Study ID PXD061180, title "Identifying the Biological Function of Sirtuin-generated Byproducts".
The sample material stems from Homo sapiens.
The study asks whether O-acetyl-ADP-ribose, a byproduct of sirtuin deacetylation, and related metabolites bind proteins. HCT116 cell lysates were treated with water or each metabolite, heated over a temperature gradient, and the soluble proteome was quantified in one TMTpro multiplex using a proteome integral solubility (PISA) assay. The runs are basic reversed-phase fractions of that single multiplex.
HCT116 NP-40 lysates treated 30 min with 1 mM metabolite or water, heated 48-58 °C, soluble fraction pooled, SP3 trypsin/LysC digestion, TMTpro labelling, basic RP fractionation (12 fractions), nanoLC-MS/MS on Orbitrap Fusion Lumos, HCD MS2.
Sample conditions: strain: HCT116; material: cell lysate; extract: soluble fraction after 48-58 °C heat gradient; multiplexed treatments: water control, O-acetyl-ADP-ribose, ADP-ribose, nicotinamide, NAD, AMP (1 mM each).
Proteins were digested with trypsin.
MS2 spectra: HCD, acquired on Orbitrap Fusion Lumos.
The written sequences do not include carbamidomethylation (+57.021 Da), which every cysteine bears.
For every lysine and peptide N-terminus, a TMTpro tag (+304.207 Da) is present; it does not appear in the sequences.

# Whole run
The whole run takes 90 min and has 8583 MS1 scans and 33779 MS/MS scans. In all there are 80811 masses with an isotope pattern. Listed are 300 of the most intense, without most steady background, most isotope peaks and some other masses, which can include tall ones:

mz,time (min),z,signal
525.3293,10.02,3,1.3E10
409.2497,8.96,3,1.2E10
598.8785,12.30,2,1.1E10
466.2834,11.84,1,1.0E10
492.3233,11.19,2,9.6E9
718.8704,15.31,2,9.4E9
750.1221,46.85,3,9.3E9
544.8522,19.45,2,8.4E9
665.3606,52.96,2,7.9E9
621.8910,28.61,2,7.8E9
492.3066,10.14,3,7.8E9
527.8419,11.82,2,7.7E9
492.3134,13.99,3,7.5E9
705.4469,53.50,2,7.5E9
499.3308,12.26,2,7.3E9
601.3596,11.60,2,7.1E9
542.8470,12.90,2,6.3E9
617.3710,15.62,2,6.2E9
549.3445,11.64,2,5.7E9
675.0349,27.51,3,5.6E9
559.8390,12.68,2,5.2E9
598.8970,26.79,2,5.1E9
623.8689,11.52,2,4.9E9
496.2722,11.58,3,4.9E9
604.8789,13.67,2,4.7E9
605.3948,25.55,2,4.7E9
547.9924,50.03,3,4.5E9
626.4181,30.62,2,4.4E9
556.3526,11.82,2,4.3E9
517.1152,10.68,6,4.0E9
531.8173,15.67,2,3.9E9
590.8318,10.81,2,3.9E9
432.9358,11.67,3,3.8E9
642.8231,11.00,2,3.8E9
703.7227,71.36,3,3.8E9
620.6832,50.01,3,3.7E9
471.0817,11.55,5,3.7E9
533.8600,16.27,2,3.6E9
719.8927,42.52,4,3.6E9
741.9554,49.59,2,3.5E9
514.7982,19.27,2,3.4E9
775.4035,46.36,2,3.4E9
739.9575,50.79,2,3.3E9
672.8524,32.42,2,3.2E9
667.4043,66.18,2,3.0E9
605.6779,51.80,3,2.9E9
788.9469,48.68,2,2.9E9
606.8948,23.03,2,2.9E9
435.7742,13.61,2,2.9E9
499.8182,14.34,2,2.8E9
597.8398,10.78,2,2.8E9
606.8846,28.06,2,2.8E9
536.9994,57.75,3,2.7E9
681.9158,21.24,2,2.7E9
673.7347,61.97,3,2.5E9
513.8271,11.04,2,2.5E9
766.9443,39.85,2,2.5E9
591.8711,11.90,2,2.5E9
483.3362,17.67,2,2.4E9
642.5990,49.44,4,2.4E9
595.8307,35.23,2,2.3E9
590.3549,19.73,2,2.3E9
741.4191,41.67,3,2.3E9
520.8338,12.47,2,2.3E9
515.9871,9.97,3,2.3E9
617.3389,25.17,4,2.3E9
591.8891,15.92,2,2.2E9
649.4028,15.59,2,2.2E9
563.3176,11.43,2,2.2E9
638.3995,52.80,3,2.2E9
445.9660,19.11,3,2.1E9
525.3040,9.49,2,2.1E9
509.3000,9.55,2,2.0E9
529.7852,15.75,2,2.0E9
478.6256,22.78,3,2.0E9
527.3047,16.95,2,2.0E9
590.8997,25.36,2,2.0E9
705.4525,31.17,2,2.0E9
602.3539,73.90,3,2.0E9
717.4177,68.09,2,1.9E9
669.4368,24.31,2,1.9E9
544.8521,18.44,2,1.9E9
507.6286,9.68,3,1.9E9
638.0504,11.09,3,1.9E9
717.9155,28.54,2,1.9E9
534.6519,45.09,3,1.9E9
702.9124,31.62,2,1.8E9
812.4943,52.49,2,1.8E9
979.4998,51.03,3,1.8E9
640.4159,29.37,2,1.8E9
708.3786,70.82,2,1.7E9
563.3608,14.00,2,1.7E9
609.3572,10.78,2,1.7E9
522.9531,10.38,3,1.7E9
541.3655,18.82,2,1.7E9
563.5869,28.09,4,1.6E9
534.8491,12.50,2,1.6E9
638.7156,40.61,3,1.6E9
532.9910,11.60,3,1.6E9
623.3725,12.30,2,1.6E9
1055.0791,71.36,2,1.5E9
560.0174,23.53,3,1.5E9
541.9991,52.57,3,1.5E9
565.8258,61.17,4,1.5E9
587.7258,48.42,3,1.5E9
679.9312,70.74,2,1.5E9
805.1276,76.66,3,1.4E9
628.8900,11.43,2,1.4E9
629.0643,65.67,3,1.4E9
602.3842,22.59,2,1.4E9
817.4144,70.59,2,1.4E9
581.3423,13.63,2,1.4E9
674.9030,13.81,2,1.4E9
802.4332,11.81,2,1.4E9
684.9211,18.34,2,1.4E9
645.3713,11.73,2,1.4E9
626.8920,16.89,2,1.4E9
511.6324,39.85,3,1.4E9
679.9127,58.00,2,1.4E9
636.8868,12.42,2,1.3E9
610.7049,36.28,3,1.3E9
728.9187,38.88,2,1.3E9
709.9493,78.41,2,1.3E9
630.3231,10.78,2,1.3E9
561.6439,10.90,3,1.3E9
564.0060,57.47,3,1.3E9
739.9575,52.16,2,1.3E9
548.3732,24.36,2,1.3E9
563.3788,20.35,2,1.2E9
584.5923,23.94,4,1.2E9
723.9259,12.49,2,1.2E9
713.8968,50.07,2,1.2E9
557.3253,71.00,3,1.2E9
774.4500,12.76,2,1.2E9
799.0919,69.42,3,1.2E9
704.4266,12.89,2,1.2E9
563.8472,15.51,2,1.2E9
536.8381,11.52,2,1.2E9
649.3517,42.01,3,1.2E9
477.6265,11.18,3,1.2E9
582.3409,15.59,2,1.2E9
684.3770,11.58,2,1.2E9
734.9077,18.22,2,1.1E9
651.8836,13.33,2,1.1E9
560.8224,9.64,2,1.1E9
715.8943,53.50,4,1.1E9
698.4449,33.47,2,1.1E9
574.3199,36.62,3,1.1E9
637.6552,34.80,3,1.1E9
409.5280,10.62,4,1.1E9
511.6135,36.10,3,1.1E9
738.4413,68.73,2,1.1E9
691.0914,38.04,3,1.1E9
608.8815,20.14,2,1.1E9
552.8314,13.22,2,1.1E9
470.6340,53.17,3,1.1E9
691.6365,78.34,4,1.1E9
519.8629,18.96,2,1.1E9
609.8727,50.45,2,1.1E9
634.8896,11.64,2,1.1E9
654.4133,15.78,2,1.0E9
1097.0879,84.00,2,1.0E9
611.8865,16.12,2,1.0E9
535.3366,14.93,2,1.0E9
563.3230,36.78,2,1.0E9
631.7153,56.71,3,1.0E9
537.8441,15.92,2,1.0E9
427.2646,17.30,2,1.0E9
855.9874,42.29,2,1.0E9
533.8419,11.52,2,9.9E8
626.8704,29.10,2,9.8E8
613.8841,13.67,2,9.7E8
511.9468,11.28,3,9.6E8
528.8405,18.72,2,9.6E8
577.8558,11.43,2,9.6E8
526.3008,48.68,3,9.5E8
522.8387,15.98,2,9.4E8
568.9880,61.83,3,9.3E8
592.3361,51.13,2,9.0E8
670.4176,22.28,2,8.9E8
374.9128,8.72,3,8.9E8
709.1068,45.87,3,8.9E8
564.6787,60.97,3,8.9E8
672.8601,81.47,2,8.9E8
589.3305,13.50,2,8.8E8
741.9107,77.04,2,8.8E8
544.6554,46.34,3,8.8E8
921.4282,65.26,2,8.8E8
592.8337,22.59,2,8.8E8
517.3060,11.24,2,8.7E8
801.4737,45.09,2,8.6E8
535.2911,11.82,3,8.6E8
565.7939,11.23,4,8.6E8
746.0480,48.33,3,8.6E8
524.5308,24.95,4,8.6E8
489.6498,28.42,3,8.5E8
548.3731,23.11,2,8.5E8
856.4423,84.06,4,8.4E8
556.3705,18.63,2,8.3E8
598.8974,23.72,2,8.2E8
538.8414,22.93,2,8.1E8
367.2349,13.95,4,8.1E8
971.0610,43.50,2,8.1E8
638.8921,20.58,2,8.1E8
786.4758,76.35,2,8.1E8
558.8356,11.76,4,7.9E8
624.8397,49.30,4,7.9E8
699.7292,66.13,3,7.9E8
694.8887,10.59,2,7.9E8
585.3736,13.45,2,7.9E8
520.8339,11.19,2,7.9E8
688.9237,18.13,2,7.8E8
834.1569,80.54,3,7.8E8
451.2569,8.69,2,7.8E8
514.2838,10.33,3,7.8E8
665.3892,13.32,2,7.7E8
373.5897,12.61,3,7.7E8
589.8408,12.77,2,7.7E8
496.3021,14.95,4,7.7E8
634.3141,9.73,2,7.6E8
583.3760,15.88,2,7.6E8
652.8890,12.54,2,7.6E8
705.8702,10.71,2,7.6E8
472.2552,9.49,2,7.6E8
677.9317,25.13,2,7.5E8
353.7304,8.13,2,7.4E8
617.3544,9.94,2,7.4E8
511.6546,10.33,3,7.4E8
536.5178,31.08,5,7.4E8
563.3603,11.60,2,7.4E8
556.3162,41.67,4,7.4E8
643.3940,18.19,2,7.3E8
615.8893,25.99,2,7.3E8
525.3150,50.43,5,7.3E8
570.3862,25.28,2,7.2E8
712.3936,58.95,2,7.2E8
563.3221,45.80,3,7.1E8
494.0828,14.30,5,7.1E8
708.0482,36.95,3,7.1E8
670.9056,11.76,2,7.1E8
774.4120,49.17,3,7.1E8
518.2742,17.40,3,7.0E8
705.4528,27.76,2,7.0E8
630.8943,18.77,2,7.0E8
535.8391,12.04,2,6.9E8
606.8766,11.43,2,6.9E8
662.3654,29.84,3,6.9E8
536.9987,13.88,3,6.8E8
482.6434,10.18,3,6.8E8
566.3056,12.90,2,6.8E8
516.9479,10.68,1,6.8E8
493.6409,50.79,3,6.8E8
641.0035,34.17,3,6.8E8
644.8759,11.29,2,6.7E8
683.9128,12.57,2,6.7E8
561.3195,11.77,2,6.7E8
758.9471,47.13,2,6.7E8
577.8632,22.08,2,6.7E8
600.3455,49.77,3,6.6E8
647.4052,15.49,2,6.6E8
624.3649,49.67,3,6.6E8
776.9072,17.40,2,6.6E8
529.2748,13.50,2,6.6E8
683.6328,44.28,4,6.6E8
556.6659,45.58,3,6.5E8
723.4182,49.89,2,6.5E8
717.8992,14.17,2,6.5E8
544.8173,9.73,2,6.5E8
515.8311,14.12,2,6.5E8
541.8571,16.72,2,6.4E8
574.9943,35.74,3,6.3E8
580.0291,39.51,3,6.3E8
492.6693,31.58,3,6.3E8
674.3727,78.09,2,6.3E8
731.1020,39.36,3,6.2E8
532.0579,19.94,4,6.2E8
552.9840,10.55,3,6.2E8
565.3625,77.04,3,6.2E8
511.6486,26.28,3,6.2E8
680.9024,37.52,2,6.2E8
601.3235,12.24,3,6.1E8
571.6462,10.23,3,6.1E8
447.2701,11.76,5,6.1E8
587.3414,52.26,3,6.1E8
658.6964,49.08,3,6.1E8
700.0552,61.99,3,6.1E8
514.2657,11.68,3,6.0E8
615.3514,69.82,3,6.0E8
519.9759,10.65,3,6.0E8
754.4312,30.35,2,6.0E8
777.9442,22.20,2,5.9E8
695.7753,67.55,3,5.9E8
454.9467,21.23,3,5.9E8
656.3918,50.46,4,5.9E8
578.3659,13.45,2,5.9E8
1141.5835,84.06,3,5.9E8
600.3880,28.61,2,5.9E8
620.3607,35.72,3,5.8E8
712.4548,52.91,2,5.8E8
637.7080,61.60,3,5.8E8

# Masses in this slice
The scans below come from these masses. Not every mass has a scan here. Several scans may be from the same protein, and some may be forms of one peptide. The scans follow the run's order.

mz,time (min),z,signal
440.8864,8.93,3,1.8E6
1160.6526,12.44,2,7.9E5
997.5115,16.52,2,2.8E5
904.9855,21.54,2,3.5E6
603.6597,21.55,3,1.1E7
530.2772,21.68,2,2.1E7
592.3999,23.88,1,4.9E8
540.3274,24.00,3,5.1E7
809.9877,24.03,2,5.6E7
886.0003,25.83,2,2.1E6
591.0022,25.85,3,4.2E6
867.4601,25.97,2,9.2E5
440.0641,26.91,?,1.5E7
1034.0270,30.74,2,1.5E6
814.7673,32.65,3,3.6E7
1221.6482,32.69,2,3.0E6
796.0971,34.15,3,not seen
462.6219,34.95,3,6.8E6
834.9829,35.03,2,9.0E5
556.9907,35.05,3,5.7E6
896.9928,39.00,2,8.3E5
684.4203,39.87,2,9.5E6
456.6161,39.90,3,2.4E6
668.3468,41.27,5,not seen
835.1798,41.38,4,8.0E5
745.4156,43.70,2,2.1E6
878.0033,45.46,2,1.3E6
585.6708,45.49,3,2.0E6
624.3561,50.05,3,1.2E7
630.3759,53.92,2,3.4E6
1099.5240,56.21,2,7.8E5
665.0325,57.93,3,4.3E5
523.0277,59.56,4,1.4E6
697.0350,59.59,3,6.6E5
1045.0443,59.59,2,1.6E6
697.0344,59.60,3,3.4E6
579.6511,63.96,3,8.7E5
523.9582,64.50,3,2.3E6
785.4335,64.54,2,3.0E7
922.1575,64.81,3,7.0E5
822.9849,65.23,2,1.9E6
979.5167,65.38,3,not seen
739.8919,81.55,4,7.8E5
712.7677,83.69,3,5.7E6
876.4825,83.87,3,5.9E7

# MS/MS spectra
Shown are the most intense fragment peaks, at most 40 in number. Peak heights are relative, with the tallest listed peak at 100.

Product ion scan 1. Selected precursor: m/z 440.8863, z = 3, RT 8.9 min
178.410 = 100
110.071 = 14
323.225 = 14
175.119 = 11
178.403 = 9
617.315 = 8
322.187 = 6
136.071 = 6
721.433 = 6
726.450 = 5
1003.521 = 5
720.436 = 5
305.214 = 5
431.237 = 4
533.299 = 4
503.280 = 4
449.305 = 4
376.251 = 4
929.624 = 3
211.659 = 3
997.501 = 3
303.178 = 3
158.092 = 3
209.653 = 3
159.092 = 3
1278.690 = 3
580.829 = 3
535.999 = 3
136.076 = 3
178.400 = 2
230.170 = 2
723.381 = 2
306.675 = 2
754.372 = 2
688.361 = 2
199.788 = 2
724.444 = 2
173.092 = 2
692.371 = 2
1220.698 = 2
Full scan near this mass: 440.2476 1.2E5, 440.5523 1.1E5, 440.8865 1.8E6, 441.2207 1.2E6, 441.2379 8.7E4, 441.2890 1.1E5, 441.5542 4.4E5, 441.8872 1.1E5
Match: M[+15.9949]DHWQQR (prob. 0.90)
Fragment assignments:
ion	m/z
Imm-H	110.071
y1	175.119
y4	617.315
whole tag	305.214
y3	431.237
b2-CH4SO	503.280
y2	303.178
y1-NH3	158.092
Imm-W	159.092
y5	754.372

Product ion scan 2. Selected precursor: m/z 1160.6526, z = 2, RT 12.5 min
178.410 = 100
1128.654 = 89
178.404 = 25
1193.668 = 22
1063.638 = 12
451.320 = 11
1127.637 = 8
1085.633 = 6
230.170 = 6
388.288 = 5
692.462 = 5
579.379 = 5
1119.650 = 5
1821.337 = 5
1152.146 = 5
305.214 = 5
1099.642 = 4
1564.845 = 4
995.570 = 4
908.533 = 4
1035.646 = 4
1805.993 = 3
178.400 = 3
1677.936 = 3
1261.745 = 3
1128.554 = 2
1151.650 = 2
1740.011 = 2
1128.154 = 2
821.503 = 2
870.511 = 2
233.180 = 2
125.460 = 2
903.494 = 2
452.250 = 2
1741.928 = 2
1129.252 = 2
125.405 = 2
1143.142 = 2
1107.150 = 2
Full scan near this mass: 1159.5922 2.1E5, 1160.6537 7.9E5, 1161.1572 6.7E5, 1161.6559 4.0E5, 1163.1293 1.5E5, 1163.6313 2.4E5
Match: M[+15.9949]ENKPTSSELQK (prob. 0.99)
Fragment assignments:
ion	m/z
prec-CH4SO++	1128.654
y8	1193.668
b4-CH4SO	1063.638
y1	451.320
b4	1127.637
y3	692.462
y2	579.379
prec-NH3++	1152.146
whole tag	305.214
a4	1099.642
b9-CH4SO	1564.845
y6	995.570
y5	908.533
b11-CH4SO	1805.993
b10-CH4SO	1677.936
b6-CH4SO	1261.745
prec-H2O++	1151.650
y10	1740.011
y4	821.503
y10++	870.511
b1	452.250
b10	1741.928

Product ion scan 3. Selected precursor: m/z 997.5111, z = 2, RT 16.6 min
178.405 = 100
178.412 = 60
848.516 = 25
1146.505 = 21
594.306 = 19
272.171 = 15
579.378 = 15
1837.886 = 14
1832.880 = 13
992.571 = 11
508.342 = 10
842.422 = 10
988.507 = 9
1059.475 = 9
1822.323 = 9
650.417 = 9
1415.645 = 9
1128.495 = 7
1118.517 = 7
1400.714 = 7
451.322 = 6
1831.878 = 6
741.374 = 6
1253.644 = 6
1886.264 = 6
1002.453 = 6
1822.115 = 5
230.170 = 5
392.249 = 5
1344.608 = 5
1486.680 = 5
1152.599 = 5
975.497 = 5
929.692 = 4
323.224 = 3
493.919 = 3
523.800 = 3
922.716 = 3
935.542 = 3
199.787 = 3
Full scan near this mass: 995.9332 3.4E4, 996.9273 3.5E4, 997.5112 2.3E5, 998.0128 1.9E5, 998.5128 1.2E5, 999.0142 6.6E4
Match: SSDFTCGSPTAAGK (prob. 0.99)
Fragment assignments:
ion	m/z
y6	848.516
b8	1146.505
b3	594.306
y3	579.378
y8	992.571
y2	508.342
b5	842.422
prec-H2O++	988.507
b7	1059.475
y4	650.417
b11	1415.645
b8-H2O	1128.495
a8	1118.517
y11	1400.714
y1	451.322
b4	741.374
y10	1253.644
b6	1002.453
b1	392.249
b10	1344.608
b12	1486.680
y9	1152.599
y7	935.542

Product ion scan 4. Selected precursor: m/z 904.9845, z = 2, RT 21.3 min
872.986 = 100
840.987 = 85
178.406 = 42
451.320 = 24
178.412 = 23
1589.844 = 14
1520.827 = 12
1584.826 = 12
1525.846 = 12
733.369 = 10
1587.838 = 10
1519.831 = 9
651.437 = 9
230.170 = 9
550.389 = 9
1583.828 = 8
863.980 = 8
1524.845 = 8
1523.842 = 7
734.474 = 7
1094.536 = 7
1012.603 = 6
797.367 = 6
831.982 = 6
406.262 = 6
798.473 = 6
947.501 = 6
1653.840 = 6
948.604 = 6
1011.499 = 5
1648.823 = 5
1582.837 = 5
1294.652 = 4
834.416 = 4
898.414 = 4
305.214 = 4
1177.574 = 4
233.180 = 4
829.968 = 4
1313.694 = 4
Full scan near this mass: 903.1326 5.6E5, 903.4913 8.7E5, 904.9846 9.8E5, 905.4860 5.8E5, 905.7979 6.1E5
Match: TM[+15.9949]EDTLM[+15.9949]TVK (prob. 0.90)
Fragment assignments:
ion	m/z
prec-CH4SO++	872.986
y1	451.320
b4-CH4SO	733.369
y3	651.437
y2	550.389
y4-CH4SO	734.474
b7-CH4SO	1094.536
y6	1012.603
b4	797.367
b1	406.262
y4	798.473
b6-CH4SO	947.501
y6-CH4SO	948.604
b6	1011.499
b9-CH4SO	1294.652
b5-CH4SO	834.416
b5	898.414
whole tag	305.214

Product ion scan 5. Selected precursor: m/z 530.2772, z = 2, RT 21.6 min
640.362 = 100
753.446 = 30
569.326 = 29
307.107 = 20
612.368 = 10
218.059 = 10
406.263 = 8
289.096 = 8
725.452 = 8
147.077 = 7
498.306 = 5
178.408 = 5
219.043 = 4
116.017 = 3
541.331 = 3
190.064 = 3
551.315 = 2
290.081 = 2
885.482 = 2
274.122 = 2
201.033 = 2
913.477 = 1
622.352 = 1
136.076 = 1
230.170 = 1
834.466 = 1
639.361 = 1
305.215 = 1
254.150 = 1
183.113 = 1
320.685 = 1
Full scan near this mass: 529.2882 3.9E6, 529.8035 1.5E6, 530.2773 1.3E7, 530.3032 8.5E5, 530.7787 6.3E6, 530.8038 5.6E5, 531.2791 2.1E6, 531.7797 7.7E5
Match: TYAICGA (prob. 0.98)
Fragment assignments:
ion	m/z
b3	640.362
b4	753.446
b2	569.326
y3	307.107
a3	612.368
CG internal	218.059
b1	406.263
y3-H2O	289.096
a4	725.452
y2	147.077
a2	541.331
CG-CO internal	190.064
b2-H2O	551.315
a5	885.482
IC internal	274.122
b5	913.477
b3-H2O	622.352
Imm-Y	136.076
whole tag	305.215

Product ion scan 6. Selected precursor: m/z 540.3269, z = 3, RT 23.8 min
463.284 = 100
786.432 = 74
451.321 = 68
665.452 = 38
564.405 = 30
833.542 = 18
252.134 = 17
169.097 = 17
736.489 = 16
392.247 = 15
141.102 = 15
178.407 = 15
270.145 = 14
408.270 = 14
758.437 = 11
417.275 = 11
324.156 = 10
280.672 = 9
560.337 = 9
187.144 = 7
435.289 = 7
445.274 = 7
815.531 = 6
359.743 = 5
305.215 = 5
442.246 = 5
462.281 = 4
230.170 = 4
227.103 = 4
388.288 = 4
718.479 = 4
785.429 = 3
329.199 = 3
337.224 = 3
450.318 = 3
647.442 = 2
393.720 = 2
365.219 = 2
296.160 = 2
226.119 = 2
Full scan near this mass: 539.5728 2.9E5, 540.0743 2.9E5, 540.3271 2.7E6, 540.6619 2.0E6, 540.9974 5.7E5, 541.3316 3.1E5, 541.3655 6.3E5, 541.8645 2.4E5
Match: SAPPEPATLK (prob. 0.99)
Fragment assignments:
ion	m/z
b2	463.284
b5	786.432
y1	451.321
y3	665.452
y2	564.405
y5	833.542
PAT-H2O internal	252.134
AP internal	169.097
y4	736.489
b1	392.247
AP-CO internal	141.102
PAT internal	270.145
y5-H2O++	408.270
a5	758.437
y5++	417.275
PPE internal	324.156
b3	560.337
a2	435.289
b2-H2O	445.274
y5-H2O	815.531
y4-H2O++	359.743
whole tag	305.215
PE internal	227.103
y4-H2O	718.479
y3-H2O	647.442

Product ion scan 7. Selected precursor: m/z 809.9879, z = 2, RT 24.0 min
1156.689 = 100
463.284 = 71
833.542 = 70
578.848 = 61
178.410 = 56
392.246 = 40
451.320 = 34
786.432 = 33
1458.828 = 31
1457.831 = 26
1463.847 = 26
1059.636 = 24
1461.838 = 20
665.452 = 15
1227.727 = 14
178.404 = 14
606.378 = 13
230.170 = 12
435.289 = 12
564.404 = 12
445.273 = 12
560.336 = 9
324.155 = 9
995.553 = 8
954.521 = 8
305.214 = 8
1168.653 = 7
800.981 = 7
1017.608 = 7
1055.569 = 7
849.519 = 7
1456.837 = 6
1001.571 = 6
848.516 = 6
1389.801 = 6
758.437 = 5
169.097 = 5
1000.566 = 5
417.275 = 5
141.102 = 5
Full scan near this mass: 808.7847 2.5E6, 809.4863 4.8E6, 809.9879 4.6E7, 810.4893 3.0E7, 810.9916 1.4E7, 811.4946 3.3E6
The same neutral mass as scan 6, at another charge and at about the same time. Shared peaks include scan 6's b2, b3, b5, y1, y2, y3, y5 and y5++.
Match: SAPPEPATLK (prob. 0.99)
Fragment assignments:
ion	m/z
y8	1156.689
b2	463.284
y5	833.542
y8++	578.848
b1	392.246
y1	451.320
b5	786.432
y7	1059.636
y3	665.452
y9	1227.727
a2	435.289
y2	564.404
b2-H2O	445.273
b3	560.336
PPE internal	324.155
b7	954.521
whole tag	305.214
b9	1168.653
prec-H2O++	800.981
b8	1055.569
a5	758.437
AP internal	169.097
y5++	417.275
AP-CO internal	141.102

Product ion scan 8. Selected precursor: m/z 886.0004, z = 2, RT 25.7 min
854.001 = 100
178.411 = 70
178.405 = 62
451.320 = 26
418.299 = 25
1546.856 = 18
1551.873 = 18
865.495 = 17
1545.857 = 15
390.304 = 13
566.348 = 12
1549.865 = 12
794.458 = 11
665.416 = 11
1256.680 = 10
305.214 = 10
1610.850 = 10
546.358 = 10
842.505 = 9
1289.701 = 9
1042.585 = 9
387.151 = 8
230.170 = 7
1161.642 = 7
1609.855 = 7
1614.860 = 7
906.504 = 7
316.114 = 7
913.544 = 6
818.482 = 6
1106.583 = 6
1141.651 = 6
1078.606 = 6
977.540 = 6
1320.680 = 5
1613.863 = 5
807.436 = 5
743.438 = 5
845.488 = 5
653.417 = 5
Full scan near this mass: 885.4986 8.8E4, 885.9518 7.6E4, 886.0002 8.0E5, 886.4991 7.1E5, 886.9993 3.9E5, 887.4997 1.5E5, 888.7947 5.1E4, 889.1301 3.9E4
Match: IQM[+15.9949]NVAEVDK (prob. 0.99)
Fragment assignments:
ion	m/z
prec-CH4SO++	854.001
y1	451.320
b1	418.299
y5	865.495
a1	390.304
y2	566.348
y4	794.458
y3	665.416
b9-CH4SO	1256.680
whole tag	305.214
b2	546.358
b5-CH4SO	842.505
y9-CH4SO	1289.701
b7-CH4SO	1042.585
y8-CH4SO	1161.642
b5	906.504
b6-CH4SO	913.544
b7	1106.583
b8-CH4SO	1141.651
y7	1078.606
b6	977.540
b9	1320.680
b4	807.436
b4-CH4SO	743.438

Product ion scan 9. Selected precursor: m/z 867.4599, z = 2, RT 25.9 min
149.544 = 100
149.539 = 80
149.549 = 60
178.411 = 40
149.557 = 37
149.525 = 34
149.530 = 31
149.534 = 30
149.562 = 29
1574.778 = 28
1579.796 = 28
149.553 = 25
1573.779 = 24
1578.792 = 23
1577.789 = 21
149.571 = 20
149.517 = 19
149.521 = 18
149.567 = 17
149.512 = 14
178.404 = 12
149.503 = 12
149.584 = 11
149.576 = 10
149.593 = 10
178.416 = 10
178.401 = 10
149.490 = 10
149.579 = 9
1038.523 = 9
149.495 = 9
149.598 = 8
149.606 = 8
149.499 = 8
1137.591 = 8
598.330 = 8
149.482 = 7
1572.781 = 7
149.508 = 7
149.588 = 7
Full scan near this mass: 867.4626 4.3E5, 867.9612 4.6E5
Match: TGTSEWAVPQPTR (prob. 0.60); alternatively something else (prob. 0.40)
Fragment assignments:
ion	m/z
y5	598.330

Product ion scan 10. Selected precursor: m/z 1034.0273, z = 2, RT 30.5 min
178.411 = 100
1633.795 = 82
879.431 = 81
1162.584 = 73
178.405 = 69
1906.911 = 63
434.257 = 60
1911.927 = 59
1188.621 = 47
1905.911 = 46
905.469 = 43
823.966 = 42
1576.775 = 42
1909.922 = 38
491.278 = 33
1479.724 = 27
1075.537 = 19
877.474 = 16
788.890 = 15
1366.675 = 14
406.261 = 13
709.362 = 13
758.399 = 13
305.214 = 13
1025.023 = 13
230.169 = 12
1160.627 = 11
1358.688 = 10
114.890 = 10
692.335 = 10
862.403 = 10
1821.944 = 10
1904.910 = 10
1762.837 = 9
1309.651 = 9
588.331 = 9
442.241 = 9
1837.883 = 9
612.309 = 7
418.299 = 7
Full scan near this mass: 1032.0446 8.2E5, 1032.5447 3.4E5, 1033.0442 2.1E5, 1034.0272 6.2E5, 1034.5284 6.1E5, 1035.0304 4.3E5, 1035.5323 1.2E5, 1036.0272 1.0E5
Match: EGPP[+15.9949]GFP[+15.9949]GLP[+15.9949]GPP[+15.9949]GPP[+15.9949]GR (prob. 0.70); alternatively something else (prob. 0.30)
Fragment assignments:
ion	m/z
y17	1633.795
y9	879.431
y12	1162.584
b1	434.257
b9	1188.621
b6	905.469
y16	1576.775
b2	491.278
y15	1479.724
b8	1075.537
a6	877.474
y16++	788.890
y14	1366.675
a1	406.261
y7	709.362
b5	758.399
whole tag	305.214
prec-H2O++	1025.023
a9	1160.627
b11	1358.688
y7-NH3	692.335
y9-NH3	862.403
y13	1309.651
b3	588.331
y4	442.241
y6	612.309

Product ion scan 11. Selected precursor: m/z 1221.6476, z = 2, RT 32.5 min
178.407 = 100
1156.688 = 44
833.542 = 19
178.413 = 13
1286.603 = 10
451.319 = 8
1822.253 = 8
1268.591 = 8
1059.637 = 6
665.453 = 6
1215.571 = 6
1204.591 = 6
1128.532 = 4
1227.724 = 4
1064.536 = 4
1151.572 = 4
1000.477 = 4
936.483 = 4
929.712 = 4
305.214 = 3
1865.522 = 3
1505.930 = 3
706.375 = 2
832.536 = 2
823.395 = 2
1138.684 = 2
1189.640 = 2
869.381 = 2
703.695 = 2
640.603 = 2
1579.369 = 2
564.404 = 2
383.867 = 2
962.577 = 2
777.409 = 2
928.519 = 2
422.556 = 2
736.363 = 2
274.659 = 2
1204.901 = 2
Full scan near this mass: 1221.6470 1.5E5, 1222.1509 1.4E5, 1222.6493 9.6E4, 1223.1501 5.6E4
Relative to scan 7, the neutral mass is about 823.32 Da heavier. Recurring here: that scan's y1, y2, y3, y5, y7, y8 and y9. Shifted by that mass: that scan's b1 to 1215.571 (b8 here), b2 to 1286.603 (b9 here).
Match: TSM[+15.9949]CSIQSAPPEPATLK (prob. 0.99)
Fragment assignments:
ion	m/z
y8	1156.688
y5	833.542
b9	1286.603
y1	451.319
b9-H2O	1268.591
y7	1059.637
y3	665.453
b8	1215.571
b7	1128.532
y9	1227.724
b7-CH4SO	1064.536
b8-CH4SO	1151.572
b6	1000.477
b6-CH4SO	936.483
whole tag	305.214
b5-CH4SO	823.395
y8-H2O	1138.684
prec-CH4SO++	1189.640
b5-H2O	869.381
y2	564.404
y6	962.577
b4-CH4SO	736.363

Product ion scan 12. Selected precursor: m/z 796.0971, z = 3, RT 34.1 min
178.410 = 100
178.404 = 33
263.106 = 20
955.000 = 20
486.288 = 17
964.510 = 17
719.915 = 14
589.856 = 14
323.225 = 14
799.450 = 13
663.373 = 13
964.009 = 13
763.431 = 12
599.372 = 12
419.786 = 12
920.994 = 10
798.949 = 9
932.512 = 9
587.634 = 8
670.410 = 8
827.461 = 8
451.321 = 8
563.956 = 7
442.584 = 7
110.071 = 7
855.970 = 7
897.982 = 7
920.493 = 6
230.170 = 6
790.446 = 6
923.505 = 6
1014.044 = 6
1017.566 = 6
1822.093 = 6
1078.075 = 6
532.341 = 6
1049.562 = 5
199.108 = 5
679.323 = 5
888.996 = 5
Match: TKPQDM[+15.9949]ISAGGESVAGIT (prob. 0.99)
Fragment assignments:
ion	m/z
b13-H2O++	955.000
b13++ isotope	964.510
b7++	719.915
b5++	589.856
b9++ isotope	799.450
b6++	663.373
b13++	964.009
b8++	763.431
b2++	419.786
b12++ isotope	920.994
b9++	798.949
b10++	827.461
b11++	855.970
b12++	920.493
b4++	532.341

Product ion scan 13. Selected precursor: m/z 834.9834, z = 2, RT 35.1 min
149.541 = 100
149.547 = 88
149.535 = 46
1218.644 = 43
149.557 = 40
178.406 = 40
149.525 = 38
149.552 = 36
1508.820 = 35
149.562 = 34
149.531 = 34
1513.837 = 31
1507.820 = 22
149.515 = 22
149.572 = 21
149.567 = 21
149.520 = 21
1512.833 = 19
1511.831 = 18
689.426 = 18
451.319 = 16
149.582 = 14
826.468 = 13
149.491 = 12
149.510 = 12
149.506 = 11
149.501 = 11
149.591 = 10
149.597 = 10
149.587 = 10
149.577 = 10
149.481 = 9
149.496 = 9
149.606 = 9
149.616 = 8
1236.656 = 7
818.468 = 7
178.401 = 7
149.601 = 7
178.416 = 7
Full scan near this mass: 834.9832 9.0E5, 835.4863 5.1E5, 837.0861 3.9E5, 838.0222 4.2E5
Match: RLDEWVDK (prob. 0.90)
Fragment assignments:
ion	m/z
b7	1218.644
b3	689.426
y1	451.319
prec-NH3++	826.468
b4	818.468

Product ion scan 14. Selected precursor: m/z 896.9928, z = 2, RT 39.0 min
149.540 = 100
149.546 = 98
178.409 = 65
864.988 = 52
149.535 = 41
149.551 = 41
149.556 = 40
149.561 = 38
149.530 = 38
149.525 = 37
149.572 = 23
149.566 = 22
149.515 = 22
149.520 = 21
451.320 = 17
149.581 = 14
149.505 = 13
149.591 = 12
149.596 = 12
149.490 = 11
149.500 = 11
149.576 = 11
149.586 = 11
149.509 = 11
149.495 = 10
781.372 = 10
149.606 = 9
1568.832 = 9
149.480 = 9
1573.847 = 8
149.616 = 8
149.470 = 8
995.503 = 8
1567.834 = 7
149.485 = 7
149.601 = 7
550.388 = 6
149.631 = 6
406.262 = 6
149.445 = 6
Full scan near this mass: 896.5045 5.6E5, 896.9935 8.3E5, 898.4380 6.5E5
Against scan 4, the neutral mass is about 15.98 Da lighter. The peaks in common include that scan's b1, y1 and y2. Moved by the same mass: scan 4's b4 to 781.372, b6 to 995.503.
Match: TMEDTLM[+15.9949]TVK (prob. 0.55); alternatively something else (prob. 0.45)
Fragment assignments:
ion	m/z
prec-CH4SO++	864.988
y1	451.320
b4	781.372
b6	995.503
y2	550.388
b1	406.262

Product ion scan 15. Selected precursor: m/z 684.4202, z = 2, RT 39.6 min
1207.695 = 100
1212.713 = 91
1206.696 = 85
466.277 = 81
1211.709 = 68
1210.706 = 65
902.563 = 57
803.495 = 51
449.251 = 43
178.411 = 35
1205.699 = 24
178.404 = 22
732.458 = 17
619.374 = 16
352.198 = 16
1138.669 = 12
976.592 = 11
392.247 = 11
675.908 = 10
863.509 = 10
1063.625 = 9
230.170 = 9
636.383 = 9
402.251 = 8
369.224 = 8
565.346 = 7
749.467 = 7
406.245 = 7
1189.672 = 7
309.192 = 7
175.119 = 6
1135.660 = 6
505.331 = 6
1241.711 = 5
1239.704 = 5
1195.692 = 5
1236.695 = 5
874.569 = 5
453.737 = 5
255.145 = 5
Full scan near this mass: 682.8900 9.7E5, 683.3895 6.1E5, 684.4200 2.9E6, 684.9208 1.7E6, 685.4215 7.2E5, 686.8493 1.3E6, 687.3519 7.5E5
Match: SLNLAVPPPR (prob. 0.99)
Fragment assignments:
ion	m/z
y4	466.277
b6	902.563
b5	803.495
y4-NH3	449.251
b4	732.458
b3	619.374
y3-NH3	352.198
y9	976.592
b1	392.247
prec-NH3++	675.908
y8	863.509
y6	636.383
y3	369.224
y5	565.346
y7	749.467
y1	175.119
b2	505.331
a6	874.569
y2-NH3	255.145

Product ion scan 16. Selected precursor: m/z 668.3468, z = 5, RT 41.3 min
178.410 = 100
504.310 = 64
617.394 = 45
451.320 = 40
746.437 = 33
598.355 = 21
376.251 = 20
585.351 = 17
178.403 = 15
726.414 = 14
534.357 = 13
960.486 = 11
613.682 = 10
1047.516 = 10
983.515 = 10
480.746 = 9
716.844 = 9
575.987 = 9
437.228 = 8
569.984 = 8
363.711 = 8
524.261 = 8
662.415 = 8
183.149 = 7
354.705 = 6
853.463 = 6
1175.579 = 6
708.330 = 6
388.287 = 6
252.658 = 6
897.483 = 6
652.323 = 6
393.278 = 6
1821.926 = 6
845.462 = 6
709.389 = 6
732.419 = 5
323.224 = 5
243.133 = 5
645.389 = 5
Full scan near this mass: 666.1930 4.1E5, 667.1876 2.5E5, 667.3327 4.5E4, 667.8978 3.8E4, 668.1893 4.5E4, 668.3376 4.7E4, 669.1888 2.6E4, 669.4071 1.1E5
Match: AQLEPLQQHLQDSQQEISSM[+15.9949]QM[+15.9949]K (prob. 0.99)
Fragment assignments:
ion	m/z
b2	504.310
b3	617.394
y1	451.320
b4	746.437
y2	598.355
b1	376.251
y3	726.414
y2-CH4SO	534.357
y5	960.486
y6	1047.516
y6-CH4SO	983.515
y5++	480.746
y4++	437.228
y3++	363.711
y6++	524.261
y3-CH4SO	662.415
b12++	853.463
y3-NH3	709.389
LE internal	243.133

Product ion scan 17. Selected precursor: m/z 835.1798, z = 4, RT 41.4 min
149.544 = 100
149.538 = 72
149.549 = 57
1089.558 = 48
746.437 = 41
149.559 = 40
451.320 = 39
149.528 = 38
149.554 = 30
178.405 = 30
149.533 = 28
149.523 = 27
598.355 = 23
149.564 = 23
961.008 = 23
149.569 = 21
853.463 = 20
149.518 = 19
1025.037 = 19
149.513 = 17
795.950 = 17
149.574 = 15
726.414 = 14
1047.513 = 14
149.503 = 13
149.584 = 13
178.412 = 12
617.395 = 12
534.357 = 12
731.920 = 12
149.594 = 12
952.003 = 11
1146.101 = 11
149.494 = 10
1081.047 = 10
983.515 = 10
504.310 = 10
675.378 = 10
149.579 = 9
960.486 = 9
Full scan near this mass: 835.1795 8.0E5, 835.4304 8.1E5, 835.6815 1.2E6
The same neutral mass as scan 16, in a different charge state and at about the same time. Shared peaks include scan 16's b3, b4, b12++, y1, y2, y3, y5 and y6.
Match: AQLEPLQQHLQDSQQEISSM[+15.9949]QM[+15.9949]K (prob. 0.99)
Fragment assignments:
ion	m/z
b16++	1089.558
b4	746.437
y1	451.320
y2	598.355
b14++	961.008
b12++	853.463
b15++	1025.037
b11++	795.950
y3	726.414
y6	1047.513
b3	617.395
y2-CH4SO	534.357
b10++	731.920
b14-H2O++	952.003
b17++	1146.101
b16-NH3++	1081.047
y6-CH4SO	983.515
b2	504.310
b9++	675.378
y5	960.486

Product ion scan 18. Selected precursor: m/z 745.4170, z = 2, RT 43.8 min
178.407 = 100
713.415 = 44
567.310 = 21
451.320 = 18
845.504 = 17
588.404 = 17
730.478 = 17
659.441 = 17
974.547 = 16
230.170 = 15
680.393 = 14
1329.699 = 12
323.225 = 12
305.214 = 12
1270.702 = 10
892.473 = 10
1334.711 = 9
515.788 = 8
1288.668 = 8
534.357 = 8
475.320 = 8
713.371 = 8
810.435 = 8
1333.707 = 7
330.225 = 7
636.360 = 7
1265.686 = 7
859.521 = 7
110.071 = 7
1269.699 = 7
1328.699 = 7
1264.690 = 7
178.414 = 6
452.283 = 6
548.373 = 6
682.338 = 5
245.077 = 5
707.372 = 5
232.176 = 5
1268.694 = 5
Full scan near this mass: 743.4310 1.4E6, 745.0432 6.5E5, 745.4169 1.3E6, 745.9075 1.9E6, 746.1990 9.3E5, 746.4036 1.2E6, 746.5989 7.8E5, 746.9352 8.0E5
Match: FDLPDM[+15.9949]K (prob. 0.99)
Fragment assignments:
ion	m/z
prec-CH4SO++	713.415
b2	567.310
y1	451.320
y6-CH4SO	974.547
b3	680.393
whole tag	305.214
b5	892.473
y2-CH4SO	534.357
y4	810.435
y5-CH4SO	859.521
b1	452.283

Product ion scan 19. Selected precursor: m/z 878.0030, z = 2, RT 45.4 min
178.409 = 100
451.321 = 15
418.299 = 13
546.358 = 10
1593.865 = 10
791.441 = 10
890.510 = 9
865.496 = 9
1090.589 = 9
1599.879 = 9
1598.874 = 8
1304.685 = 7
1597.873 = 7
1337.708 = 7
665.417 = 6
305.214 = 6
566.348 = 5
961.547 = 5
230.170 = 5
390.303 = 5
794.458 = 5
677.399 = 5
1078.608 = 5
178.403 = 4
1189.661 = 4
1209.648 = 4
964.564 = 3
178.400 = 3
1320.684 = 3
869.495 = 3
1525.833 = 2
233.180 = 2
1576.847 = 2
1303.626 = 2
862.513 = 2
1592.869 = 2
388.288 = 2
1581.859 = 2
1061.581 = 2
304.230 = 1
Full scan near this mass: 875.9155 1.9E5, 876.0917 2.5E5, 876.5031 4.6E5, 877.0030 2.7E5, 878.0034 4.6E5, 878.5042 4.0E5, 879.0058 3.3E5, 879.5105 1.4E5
Relative to scan 8, the neutral mass is about 15.99 Da lighter. Shared peaks include scan 8's b1, b2, y1, y2, y3, y4, y5 and y7. Moved by the same mass: scan 8's b4 to 791.441, b5 to 890.510, b6 to 961.547, b7 to 1090.589, b9 to 1304.685.
Match: IQMNVAEVDK (prob. 0.99)
Fragment assignments:
ion	m/z
y1	451.321
b1	418.299
b2	546.358
b4	791.441
b5	890.510
y5	865.496
b7	1090.589
b9	1304.685
y9	1337.708
y3	665.417
whole tag	305.214
y2	566.348
b6	961.547
a1	390.303
y4	794.458
b3	677.399
y7	1078.608
b8	1189.661
y8	1209.648
y6	964.564
y9-NH3	1320.684
prec-NH3++	869.495
a5	862.513
y7-NH3	1061.581

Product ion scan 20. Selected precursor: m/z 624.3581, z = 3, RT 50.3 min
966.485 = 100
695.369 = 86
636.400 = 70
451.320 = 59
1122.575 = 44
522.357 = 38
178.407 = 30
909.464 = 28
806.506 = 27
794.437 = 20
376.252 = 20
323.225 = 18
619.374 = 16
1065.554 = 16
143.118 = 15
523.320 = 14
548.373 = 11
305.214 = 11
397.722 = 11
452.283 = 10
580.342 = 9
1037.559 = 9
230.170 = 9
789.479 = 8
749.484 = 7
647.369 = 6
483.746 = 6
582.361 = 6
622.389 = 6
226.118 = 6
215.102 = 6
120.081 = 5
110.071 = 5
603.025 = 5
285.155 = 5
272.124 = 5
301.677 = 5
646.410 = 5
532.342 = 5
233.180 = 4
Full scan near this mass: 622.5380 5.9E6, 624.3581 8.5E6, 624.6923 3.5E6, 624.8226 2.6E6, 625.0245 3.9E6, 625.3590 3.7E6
Match: AFGDVDGVGINAK (prob. 0.99)
Fragment assignments:
ion	m/z
b7	966.485
b4	695.369
y3	636.400
y1	451.320
b9	1122.575
y2	522.357
b6	909.464
y5	806.506
b5	794.437
b1	376.252
y3-NH3	619.374
b8	1065.554
b2	523.320
whole tag	305.214
b3	580.342
a8	1037.559
y5-NH3	789.479
y4	749.484
DV internal	215.102
Imm-F	120.081
GIN internal	285.155
GDV internal	272.124

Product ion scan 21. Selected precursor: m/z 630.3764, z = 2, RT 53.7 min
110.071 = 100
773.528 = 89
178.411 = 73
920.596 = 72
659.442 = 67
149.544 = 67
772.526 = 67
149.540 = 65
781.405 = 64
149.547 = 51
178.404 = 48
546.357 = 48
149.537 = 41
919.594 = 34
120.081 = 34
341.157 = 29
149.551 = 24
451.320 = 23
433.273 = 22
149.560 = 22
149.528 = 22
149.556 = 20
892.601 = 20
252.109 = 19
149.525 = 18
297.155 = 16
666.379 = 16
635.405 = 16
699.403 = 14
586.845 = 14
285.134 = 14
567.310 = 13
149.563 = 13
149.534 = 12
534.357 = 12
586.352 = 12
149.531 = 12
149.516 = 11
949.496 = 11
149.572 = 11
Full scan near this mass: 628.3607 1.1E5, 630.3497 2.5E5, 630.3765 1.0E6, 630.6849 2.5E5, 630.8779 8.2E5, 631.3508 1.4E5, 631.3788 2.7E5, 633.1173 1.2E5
Match: QLLLFHNA (prob. 0.95)
Fragment assignments:
ion	m/z
Imm-H	110.071
b3	659.442
b4	772.526
b2	546.357
b5	919.594
Imm-F	120.081
y3	341.157
b1	433.273

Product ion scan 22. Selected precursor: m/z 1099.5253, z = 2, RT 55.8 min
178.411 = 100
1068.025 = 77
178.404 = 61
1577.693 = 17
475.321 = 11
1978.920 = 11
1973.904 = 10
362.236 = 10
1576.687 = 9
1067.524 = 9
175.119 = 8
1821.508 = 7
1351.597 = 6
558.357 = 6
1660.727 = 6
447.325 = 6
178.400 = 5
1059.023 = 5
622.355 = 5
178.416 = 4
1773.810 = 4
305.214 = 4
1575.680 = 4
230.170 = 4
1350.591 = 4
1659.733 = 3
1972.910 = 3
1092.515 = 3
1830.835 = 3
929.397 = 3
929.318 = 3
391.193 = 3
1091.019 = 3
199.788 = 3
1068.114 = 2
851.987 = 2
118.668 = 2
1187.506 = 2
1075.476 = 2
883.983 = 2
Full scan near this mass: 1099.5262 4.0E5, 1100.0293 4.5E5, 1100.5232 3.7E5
Match: GLM[+15.9949]PEFQFGTYSESER (prob. 0.90)
Fragment assignments:
ion	m/z
y13 isotope	1577.693
b2	475.321
b1	362.236
y13	1576.687
prec-CH4SO++	1067.524
y1	175.119
b3-CH4SO	558.357
y14-CH4SO isotope	1660.727
a2	447.325
b3	622.355
whole tag	305.214
y11	1350.591
y14-CH4SO	1659.733
y3	391.193
prec-NH3++	1091.019
y9	1075.476

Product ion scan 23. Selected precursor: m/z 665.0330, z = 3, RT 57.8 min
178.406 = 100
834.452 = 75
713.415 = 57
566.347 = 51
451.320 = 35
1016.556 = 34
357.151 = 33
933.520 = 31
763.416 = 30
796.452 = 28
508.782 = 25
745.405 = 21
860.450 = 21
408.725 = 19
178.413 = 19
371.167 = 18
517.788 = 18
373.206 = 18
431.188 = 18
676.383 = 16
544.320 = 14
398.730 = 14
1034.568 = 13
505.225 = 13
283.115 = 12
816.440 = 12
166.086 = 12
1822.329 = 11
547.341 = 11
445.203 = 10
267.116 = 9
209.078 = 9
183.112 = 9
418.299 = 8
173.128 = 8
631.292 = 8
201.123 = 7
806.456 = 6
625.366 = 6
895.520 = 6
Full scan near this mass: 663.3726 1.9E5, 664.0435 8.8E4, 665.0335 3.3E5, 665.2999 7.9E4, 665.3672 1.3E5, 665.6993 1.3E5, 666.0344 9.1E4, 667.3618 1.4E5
Match: LEESAVTVM[+15.9949]FDK (prob. 0.99)
Fragment assignments:
ion	m/z
b5	834.452
y3	713.415
y2	566.347
y1	451.320
b7-H2O	1016.556
b6	933.520
b4	763.416
y4-CH4SO	796.452
b4-H2O	745.405
y4	860.450
b3	676.383
b7	1034.568
b5-H2O	816.440
b2	547.341
VT-H2O internal	183.112
b1	418.299
VT-CO internal	173.128
VT internal	201.123
a5	806.456
y5-CH4SO	895.520

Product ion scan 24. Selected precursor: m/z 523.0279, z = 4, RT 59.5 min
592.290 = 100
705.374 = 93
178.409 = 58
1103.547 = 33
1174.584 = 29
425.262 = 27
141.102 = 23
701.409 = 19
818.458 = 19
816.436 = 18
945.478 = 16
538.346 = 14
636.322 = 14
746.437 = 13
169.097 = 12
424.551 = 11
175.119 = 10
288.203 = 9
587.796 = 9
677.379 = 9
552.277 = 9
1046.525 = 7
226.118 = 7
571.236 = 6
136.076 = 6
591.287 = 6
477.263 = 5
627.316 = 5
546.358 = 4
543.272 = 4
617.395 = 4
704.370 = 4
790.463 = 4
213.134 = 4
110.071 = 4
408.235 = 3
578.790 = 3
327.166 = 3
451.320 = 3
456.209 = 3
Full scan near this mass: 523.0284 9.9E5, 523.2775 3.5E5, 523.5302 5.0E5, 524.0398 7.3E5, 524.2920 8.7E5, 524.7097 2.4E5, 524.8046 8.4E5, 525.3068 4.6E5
Match: GDDLLPAGTEDYIHIR (prob. 0.99)
Fragment assignments:
ion	m/z
b3	592.290
b4	705.374
y9	1103.547
y10	1174.584
y3	425.262
PA-CO internal	141.102
y5	701.409
b5	818.458
y6	816.436
y7	945.478
y4	538.346
y11++	636.322
PA internal	169.097
y11+++	424.551
y1	175.119
y2	288.203
y10++	587.796
a4	677.379
y9++	552.277
y8	1046.525
PAG internal	226.118
PAGTED internal	571.236
Imm-Y	136.076
b2	477.263
y11-H2O++	627.316
y9-H2O++	543.272
a5	790.463
y3++	213.134
Imm-H	110.071
y3-NH3	408.235
y10-H2O++	578.790
PAGT internal	327.166
PAGTE internal	456.209

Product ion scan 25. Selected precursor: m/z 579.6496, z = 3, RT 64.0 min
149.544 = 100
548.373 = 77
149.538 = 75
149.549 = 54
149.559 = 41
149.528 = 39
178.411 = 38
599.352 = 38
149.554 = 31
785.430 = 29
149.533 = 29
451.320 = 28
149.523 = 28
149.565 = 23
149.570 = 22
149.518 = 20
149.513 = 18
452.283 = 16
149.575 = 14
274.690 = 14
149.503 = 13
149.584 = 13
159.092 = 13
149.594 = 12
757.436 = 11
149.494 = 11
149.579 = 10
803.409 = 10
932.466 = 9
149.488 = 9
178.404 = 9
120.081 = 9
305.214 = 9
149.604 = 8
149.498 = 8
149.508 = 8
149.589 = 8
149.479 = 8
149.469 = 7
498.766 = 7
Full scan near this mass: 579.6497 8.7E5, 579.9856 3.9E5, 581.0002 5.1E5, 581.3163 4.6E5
Match: FFWM[+15.9949]QEPK (prob. 0.99)
Fragment assignments:
ion	m/z
y2	548.373
b2	599.352
b3	785.430
y1	451.320
b1	452.283
y2++	274.690
Imm-W	159.092
a3	757.436
b4	932.466
Imm-F	120.081
whole tag	305.214

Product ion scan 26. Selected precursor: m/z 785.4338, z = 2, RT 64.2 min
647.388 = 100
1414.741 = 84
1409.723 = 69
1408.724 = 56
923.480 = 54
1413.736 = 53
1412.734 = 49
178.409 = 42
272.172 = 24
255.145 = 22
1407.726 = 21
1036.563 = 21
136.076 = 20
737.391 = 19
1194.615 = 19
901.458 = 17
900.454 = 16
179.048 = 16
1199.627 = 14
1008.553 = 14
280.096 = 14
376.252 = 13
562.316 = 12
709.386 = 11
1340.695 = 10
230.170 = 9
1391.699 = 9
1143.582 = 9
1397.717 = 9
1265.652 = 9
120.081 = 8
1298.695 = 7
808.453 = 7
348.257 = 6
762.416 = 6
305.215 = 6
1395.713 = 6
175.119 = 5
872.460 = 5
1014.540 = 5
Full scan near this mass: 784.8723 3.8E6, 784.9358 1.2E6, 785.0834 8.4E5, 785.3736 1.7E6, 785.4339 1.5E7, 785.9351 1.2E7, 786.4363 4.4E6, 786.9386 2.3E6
Match: AGEFVDLYVPR (prob. 0.99)
Fragment assignments:
ion	m/z
y5	647.388
b6	923.480
y2	272.172
y2-NH3	255.145
b7	1036.563
Imm-Y	136.076
y10	1194.615
b8	1199.627
y8	1008.553
b1	376.252
b3	562.316
b4	709.386
Imm-F	120.081
b9	1298.695
b5	808.453
a1	348.257
y6	762.416
whole tag	305.215
y1	175.119

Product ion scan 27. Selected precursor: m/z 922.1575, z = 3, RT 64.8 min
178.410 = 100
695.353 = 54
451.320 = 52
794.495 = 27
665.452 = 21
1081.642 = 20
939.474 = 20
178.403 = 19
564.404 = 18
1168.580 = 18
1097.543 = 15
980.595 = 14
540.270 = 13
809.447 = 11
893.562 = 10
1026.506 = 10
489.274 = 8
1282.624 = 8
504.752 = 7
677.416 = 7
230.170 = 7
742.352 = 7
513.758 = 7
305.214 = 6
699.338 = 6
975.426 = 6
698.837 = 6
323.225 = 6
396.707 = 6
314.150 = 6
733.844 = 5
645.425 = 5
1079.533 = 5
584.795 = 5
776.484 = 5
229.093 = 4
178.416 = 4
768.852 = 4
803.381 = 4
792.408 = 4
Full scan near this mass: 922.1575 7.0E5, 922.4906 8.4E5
Match: SSTDPFSAANNSSITSVETLK (prob. 0.99)
Fragment assignments:
ion	m/z
b4	695.353
y1	451.320
y4	794.495
y3	665.452
y7	1081.642
b6	939.474
y2	564.404
b9	1168.580
b8	1097.543
y6	980.595
y5	893.562
b7	1026.506
b10	1282.624
whole tag	305.214
b8-H2O	1079.533
y4-H2O	776.484
NN internal	229.093
b5	792.408

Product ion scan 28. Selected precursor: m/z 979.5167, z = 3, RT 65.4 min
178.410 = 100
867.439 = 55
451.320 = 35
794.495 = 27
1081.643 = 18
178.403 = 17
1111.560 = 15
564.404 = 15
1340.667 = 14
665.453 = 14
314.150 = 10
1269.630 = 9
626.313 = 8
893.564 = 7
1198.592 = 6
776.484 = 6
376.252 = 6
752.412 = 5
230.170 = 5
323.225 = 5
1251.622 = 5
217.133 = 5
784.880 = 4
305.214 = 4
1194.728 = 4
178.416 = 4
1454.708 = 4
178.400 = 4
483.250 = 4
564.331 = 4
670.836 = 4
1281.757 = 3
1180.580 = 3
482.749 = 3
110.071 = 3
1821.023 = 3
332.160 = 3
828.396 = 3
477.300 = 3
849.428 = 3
Relative to scan 27, the neutral mass is about 172.08 Da heavier. The peaks in common include scan 27's y1, y2, y3, y4, y5 and y7. Shifted by that mass: that scan's b4 to 867.439 (b6 here), b6 to 1111.560 (b8 here), b7 to 1198.592 (b9 here), b8 to 1269.630 (b10 here), b9 to 1340.667 (b11 here).
Match: ATSSTDPFSAANNSSITSVETLK (prob. 0.99)
Fragment assignments:
ion	m/z
b6	867.439
y1	451.320
y4	794.495
y7	1081.643
b8	1111.560
y2	564.404
b11	1340.667
y3	665.453
PFS-H2O internal	314.150
b10	1269.630
y5	893.564
b9	1198.592
y4-H2O	776.484
b1	376.252
b5	752.412
b10-H2O	1251.622
whole tag	305.214
y8	1194.728
b12	1454.708
b3	564.331
y9	1281.757
b9-H2O	1180.580
PFS internal	332.160
b2	477.300
b6-H2O	849.428

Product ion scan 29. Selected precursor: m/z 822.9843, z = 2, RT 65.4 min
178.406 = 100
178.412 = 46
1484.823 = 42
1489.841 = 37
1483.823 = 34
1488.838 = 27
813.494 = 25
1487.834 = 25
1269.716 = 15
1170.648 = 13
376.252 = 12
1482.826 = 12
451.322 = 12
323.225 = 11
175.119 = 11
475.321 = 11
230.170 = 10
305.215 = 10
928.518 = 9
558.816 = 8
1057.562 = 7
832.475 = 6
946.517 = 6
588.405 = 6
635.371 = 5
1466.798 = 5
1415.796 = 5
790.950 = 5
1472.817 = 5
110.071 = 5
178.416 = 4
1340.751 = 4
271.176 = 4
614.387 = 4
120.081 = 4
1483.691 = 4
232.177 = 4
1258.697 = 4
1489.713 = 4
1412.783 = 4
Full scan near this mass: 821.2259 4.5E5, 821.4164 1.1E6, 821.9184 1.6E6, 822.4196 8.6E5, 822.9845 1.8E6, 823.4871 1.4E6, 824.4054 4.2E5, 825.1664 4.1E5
Match: AVLEN[+0.9840]NLGAAVLR (prob. 0.99)
Fragment assignments:
ion	m/z
y8	813.494
y12	1269.716
y11	1170.648
b1	376.252
y1	175.119
b2	475.321
whole tag	305.215
y9	928.518
y10	1057.562
b5	832.475
b6	946.517
b3	588.405
y2-NH3	271.176
b10	1258.697

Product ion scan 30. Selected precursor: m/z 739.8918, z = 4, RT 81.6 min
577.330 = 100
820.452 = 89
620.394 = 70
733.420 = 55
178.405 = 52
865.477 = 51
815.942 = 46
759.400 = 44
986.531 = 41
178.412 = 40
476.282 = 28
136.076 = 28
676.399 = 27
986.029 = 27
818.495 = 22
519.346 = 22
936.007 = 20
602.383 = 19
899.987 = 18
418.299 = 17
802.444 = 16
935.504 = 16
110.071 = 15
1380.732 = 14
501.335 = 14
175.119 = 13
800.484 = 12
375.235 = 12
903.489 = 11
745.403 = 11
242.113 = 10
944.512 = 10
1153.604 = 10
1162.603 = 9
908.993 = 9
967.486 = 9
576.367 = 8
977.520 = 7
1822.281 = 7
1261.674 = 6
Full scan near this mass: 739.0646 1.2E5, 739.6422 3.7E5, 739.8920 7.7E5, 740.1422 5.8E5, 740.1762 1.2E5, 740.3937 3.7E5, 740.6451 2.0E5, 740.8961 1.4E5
Match: LTTPTYGDLNHLVSATM[+15.9949]SGVTTSLR via the M+1 peak (prob. 0.99)
Fragment assignments:
ion	m/z
y5	577.330
y8	820.452
b3	620.394
y7	733.420
b13++	865.477
b12++	815.942
b11++	759.400
b16-H2O++ isotope	986.531
y4	476.282
Imm-Y	136.076
y6	676.399
b16-H2O++	986.029
b5	818.495
b2	519.346
b15-H2O++ isotope	936.007
b3-H2O	602.383
b14-H2O++	899.987
b1	418.299
y8-H2O	802.444
b15-H2O++	935.504
Imm-H	110.071
b10	1380.732
b2-H2O	501.335
y1	175.119
b5-H2O	800.484
y3	375.235
y9-CH4SO	903.489
b15++	944.512
b8	1153.604
y12-CH4SO	1162.603
b14++	908.993
y9	967.486
y13-CH4SO	1261.674

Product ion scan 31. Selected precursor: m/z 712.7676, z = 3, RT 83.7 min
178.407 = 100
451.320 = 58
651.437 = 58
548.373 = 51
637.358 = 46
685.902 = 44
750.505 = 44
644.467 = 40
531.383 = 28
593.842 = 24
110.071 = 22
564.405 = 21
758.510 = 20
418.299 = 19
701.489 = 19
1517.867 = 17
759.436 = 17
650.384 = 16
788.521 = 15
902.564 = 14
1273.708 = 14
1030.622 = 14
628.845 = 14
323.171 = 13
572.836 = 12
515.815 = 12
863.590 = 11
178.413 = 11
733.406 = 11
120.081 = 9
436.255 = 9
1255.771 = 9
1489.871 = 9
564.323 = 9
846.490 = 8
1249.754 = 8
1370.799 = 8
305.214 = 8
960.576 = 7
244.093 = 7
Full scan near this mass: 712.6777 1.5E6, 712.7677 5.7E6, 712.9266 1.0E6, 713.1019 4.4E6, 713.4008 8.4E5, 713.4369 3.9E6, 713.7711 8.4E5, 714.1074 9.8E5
Match: LLLGSNQNEIVSLK (prob. 0.99)
Fragment assignments:
ion	m/z
y1	451.320
y3	651.437
y4	750.505
b3	644.467
b2	531.383
y2	564.405
b1	418.299
b4	701.489
b5	788.521
b6	902.564
b9	1273.708
b7	1030.622
y5	863.590
whole tag	305.214
NE internal	244.093

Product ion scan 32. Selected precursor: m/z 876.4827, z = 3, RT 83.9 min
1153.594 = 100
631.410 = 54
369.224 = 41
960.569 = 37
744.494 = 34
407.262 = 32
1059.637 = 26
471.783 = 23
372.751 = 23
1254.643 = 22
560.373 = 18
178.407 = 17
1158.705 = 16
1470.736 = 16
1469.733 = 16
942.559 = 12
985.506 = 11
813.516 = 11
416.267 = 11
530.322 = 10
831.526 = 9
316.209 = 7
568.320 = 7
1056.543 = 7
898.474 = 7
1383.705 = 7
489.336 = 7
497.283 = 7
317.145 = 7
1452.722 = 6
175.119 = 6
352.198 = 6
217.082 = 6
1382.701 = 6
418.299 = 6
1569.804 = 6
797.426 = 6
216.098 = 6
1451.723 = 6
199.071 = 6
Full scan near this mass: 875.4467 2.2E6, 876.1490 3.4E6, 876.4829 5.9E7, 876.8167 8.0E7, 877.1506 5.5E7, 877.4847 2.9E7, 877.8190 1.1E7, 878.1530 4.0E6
Match: LAAAISEVVSQTPASTTQAGAPPR (prob. 0.99)
Fragment assignments:
ion	m/z
y12	1153.594
b4	631.410
y3	369.224
b7	960.569
b5	744.494
b8	1059.637
y13	1254.643
b3	560.373
b9	1158.705
y15 isotope	1470.736
y15	1469.733
b7-H2O	942.559
y10	985.506
b6-H2O	813.516
b6	831.526
y6	568.320
y11	1056.543
y9	898.474
y14 isotope	1383.705
b2	489.336
y5	497.283
SQT internal	317.145
y15-H2O isotope	1452.722
y1	175.119
y3-NH3	352.198
SE internal	217.082
y14	1382.701
b1	418.299
y8	797.426
SQ internal	216.098
y15-H2O	1451.723
SE-H2O internal	199.071

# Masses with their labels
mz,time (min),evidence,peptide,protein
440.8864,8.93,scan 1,M[+15.9949]DHWQQR,MAT2B
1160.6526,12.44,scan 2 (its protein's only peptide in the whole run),M[+15.9949]ENKPTSSELQK,PAM (rests on one peptide)
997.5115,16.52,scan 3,SSDFTCGSPTAAGK,CAST
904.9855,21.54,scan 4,TM[+15.9949]EDTLM[+15.9949]TVK,ARFIP2
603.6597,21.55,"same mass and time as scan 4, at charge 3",TM[+15.9949]EDTLM[+15.9949]TVK,ARFIP2
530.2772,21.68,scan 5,TYAICGA,RPS21
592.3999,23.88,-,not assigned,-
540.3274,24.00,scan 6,SAPPEPATLK,CAST
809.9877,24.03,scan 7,SAPPEPATLK,CAST
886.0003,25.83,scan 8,IQM[+15.9949]NVAEVDK,RPS21
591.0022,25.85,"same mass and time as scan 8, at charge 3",IQM[+15.9949]NVAEVDK,RPS21
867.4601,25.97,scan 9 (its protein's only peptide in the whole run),TGTSEWAVPQPTR (uncertain),"ITSN2, if the peptide is right (rests on one peptide)"
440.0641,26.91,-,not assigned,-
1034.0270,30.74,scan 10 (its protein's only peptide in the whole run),EGPP[+15.9949]GFP[+15.9949]GLP[+15.9949]GPP[+15.9949]GPP[+15.9949]GR (uncertain),"COL18A1, if the peptide is right (rests on one peptide)"
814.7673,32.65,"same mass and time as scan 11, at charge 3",TSM[+15.9949]CSIQSAPPEPATLK,CAST
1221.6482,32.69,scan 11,TSM[+15.9949]CSIQSAPPEPATLK,CAST
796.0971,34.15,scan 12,TKPQDM[+15.9949]ISAGGESVAGIT,CAST
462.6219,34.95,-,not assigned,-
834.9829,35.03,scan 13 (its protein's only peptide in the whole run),RLDEWVDK,KAT8 (rests on one peptide)
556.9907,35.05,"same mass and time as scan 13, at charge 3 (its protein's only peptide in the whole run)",RLDEWVDK,KAT8 (rests on one peptide)
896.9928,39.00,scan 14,TMEDTLM[+15.9949]TVK (uncertain),"ARFIP2, if the peptide is right"
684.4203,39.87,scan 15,SLNLAVPPPR,EPS15
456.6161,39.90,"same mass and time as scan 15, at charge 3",SLNLAVPPPR,EPS15
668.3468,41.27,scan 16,AQLEPLQQHLQDSQQEISSM[+15.9949]QM[+15.9949]K,EPS15
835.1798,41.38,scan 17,AQLEPLQQHLQDSQQEISSM[+15.9949]QM[+15.9949]K,EPS15
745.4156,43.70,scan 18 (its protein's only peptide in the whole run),FDLPDM[+15.9949]K,EIF2AK2 (rests on one peptide)
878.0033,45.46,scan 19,IQMNVAEVDK,RPS21
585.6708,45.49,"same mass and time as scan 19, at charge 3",IQMNVAEVDK,RPS21
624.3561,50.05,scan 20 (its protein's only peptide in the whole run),AFGDVDGVGINAK,NHLRC2 (rests on one peptide)
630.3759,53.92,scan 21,QLLLFHNA,ARFIP2
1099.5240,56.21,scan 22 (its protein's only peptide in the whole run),GLM[+15.9949]PEFQFGTYSESER,CLPTM1L (rests on one peptide)
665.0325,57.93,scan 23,LEESAVTVM[+15.9949]FDK,MAT2B
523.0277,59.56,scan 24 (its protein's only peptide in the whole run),GDDLLPAGTEDYIHIR,EIF1B (or a close relative) (rests on one peptide)
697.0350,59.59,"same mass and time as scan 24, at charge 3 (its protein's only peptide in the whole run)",GDDLLPAGTEDYIHIR,EIF1B (or a close relative) (rests on one peptide)
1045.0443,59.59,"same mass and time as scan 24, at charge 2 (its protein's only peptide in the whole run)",GDDLLPAGTEDYIHIR,EIF1B (or a close relative) (rests on one peptide)
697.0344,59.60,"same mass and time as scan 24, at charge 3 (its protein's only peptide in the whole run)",GDDLLPAGTEDYIHIR,EIF1B (or a close relative) (rests on one peptide)
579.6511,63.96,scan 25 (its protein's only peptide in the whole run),FFWM[+15.9949]QEPK,ADRM1 (rests on one peptide)
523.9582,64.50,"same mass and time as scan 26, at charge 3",AGEFVDLYVPR,RPS21
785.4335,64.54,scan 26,AGEFVDLYVPR,RPS21
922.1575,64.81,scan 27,SSTDPFSAANNSSITSVETLK,EPS15
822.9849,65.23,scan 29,AVLEN[+0.9840]NLGAAVLR,MAT2B
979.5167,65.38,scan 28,ATSSTDPFSAANNSSITSVETLK,EPS15
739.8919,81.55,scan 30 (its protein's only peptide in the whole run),LTTPTYGDLNHLVSATM[+15.9949]SGVTTSLR via the M+1 peak,TUBB6 (rests on one peptide)
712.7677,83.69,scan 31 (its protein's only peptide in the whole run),LLLGSNQNEIVSLK,ADGRG6 (rests on one peptide)
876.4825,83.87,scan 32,LAAAISEVVSQTPASTTQAGAPPR,CAST

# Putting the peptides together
- Scans 1, 23 and 29: 3 peptides of Methionine adenosyltransferase 2 subunit beta (MAT2B, Q9NZL9). These scans cover residues 169-181, 192-203 and 213-219 of its 334 residues.
- Scans 3, 6, 7, 11, 12 and 32: 5 peptides of Calpastatin (CAST, P20810). These scans cover residues 101-118, 236-249, 410-426 and 535-558 of its 708 residues.
- Scans 4 and 21: 2 peptides of Arfaptin-2 (ARFIP2, P53365). These scans cover residues 217-226 and 297-304 of its 341 residues. Scan 14 may belong here too.
- Scans 5, 8, 19 and 26: 3 peptides of Small ribosomal subunit protein eS21 (RPS21, P63220). These scans cover residues 5-15, 32-41 and 52-58 of its 83 residues.
- Scans 15, 16, 17, 27 and 28: 4 peptides of Epidermal growth factor receptor substrate 15 (EPS15, P42566). These scans cover residues 93-102, 473-495 and 667-689 of its 896 residues.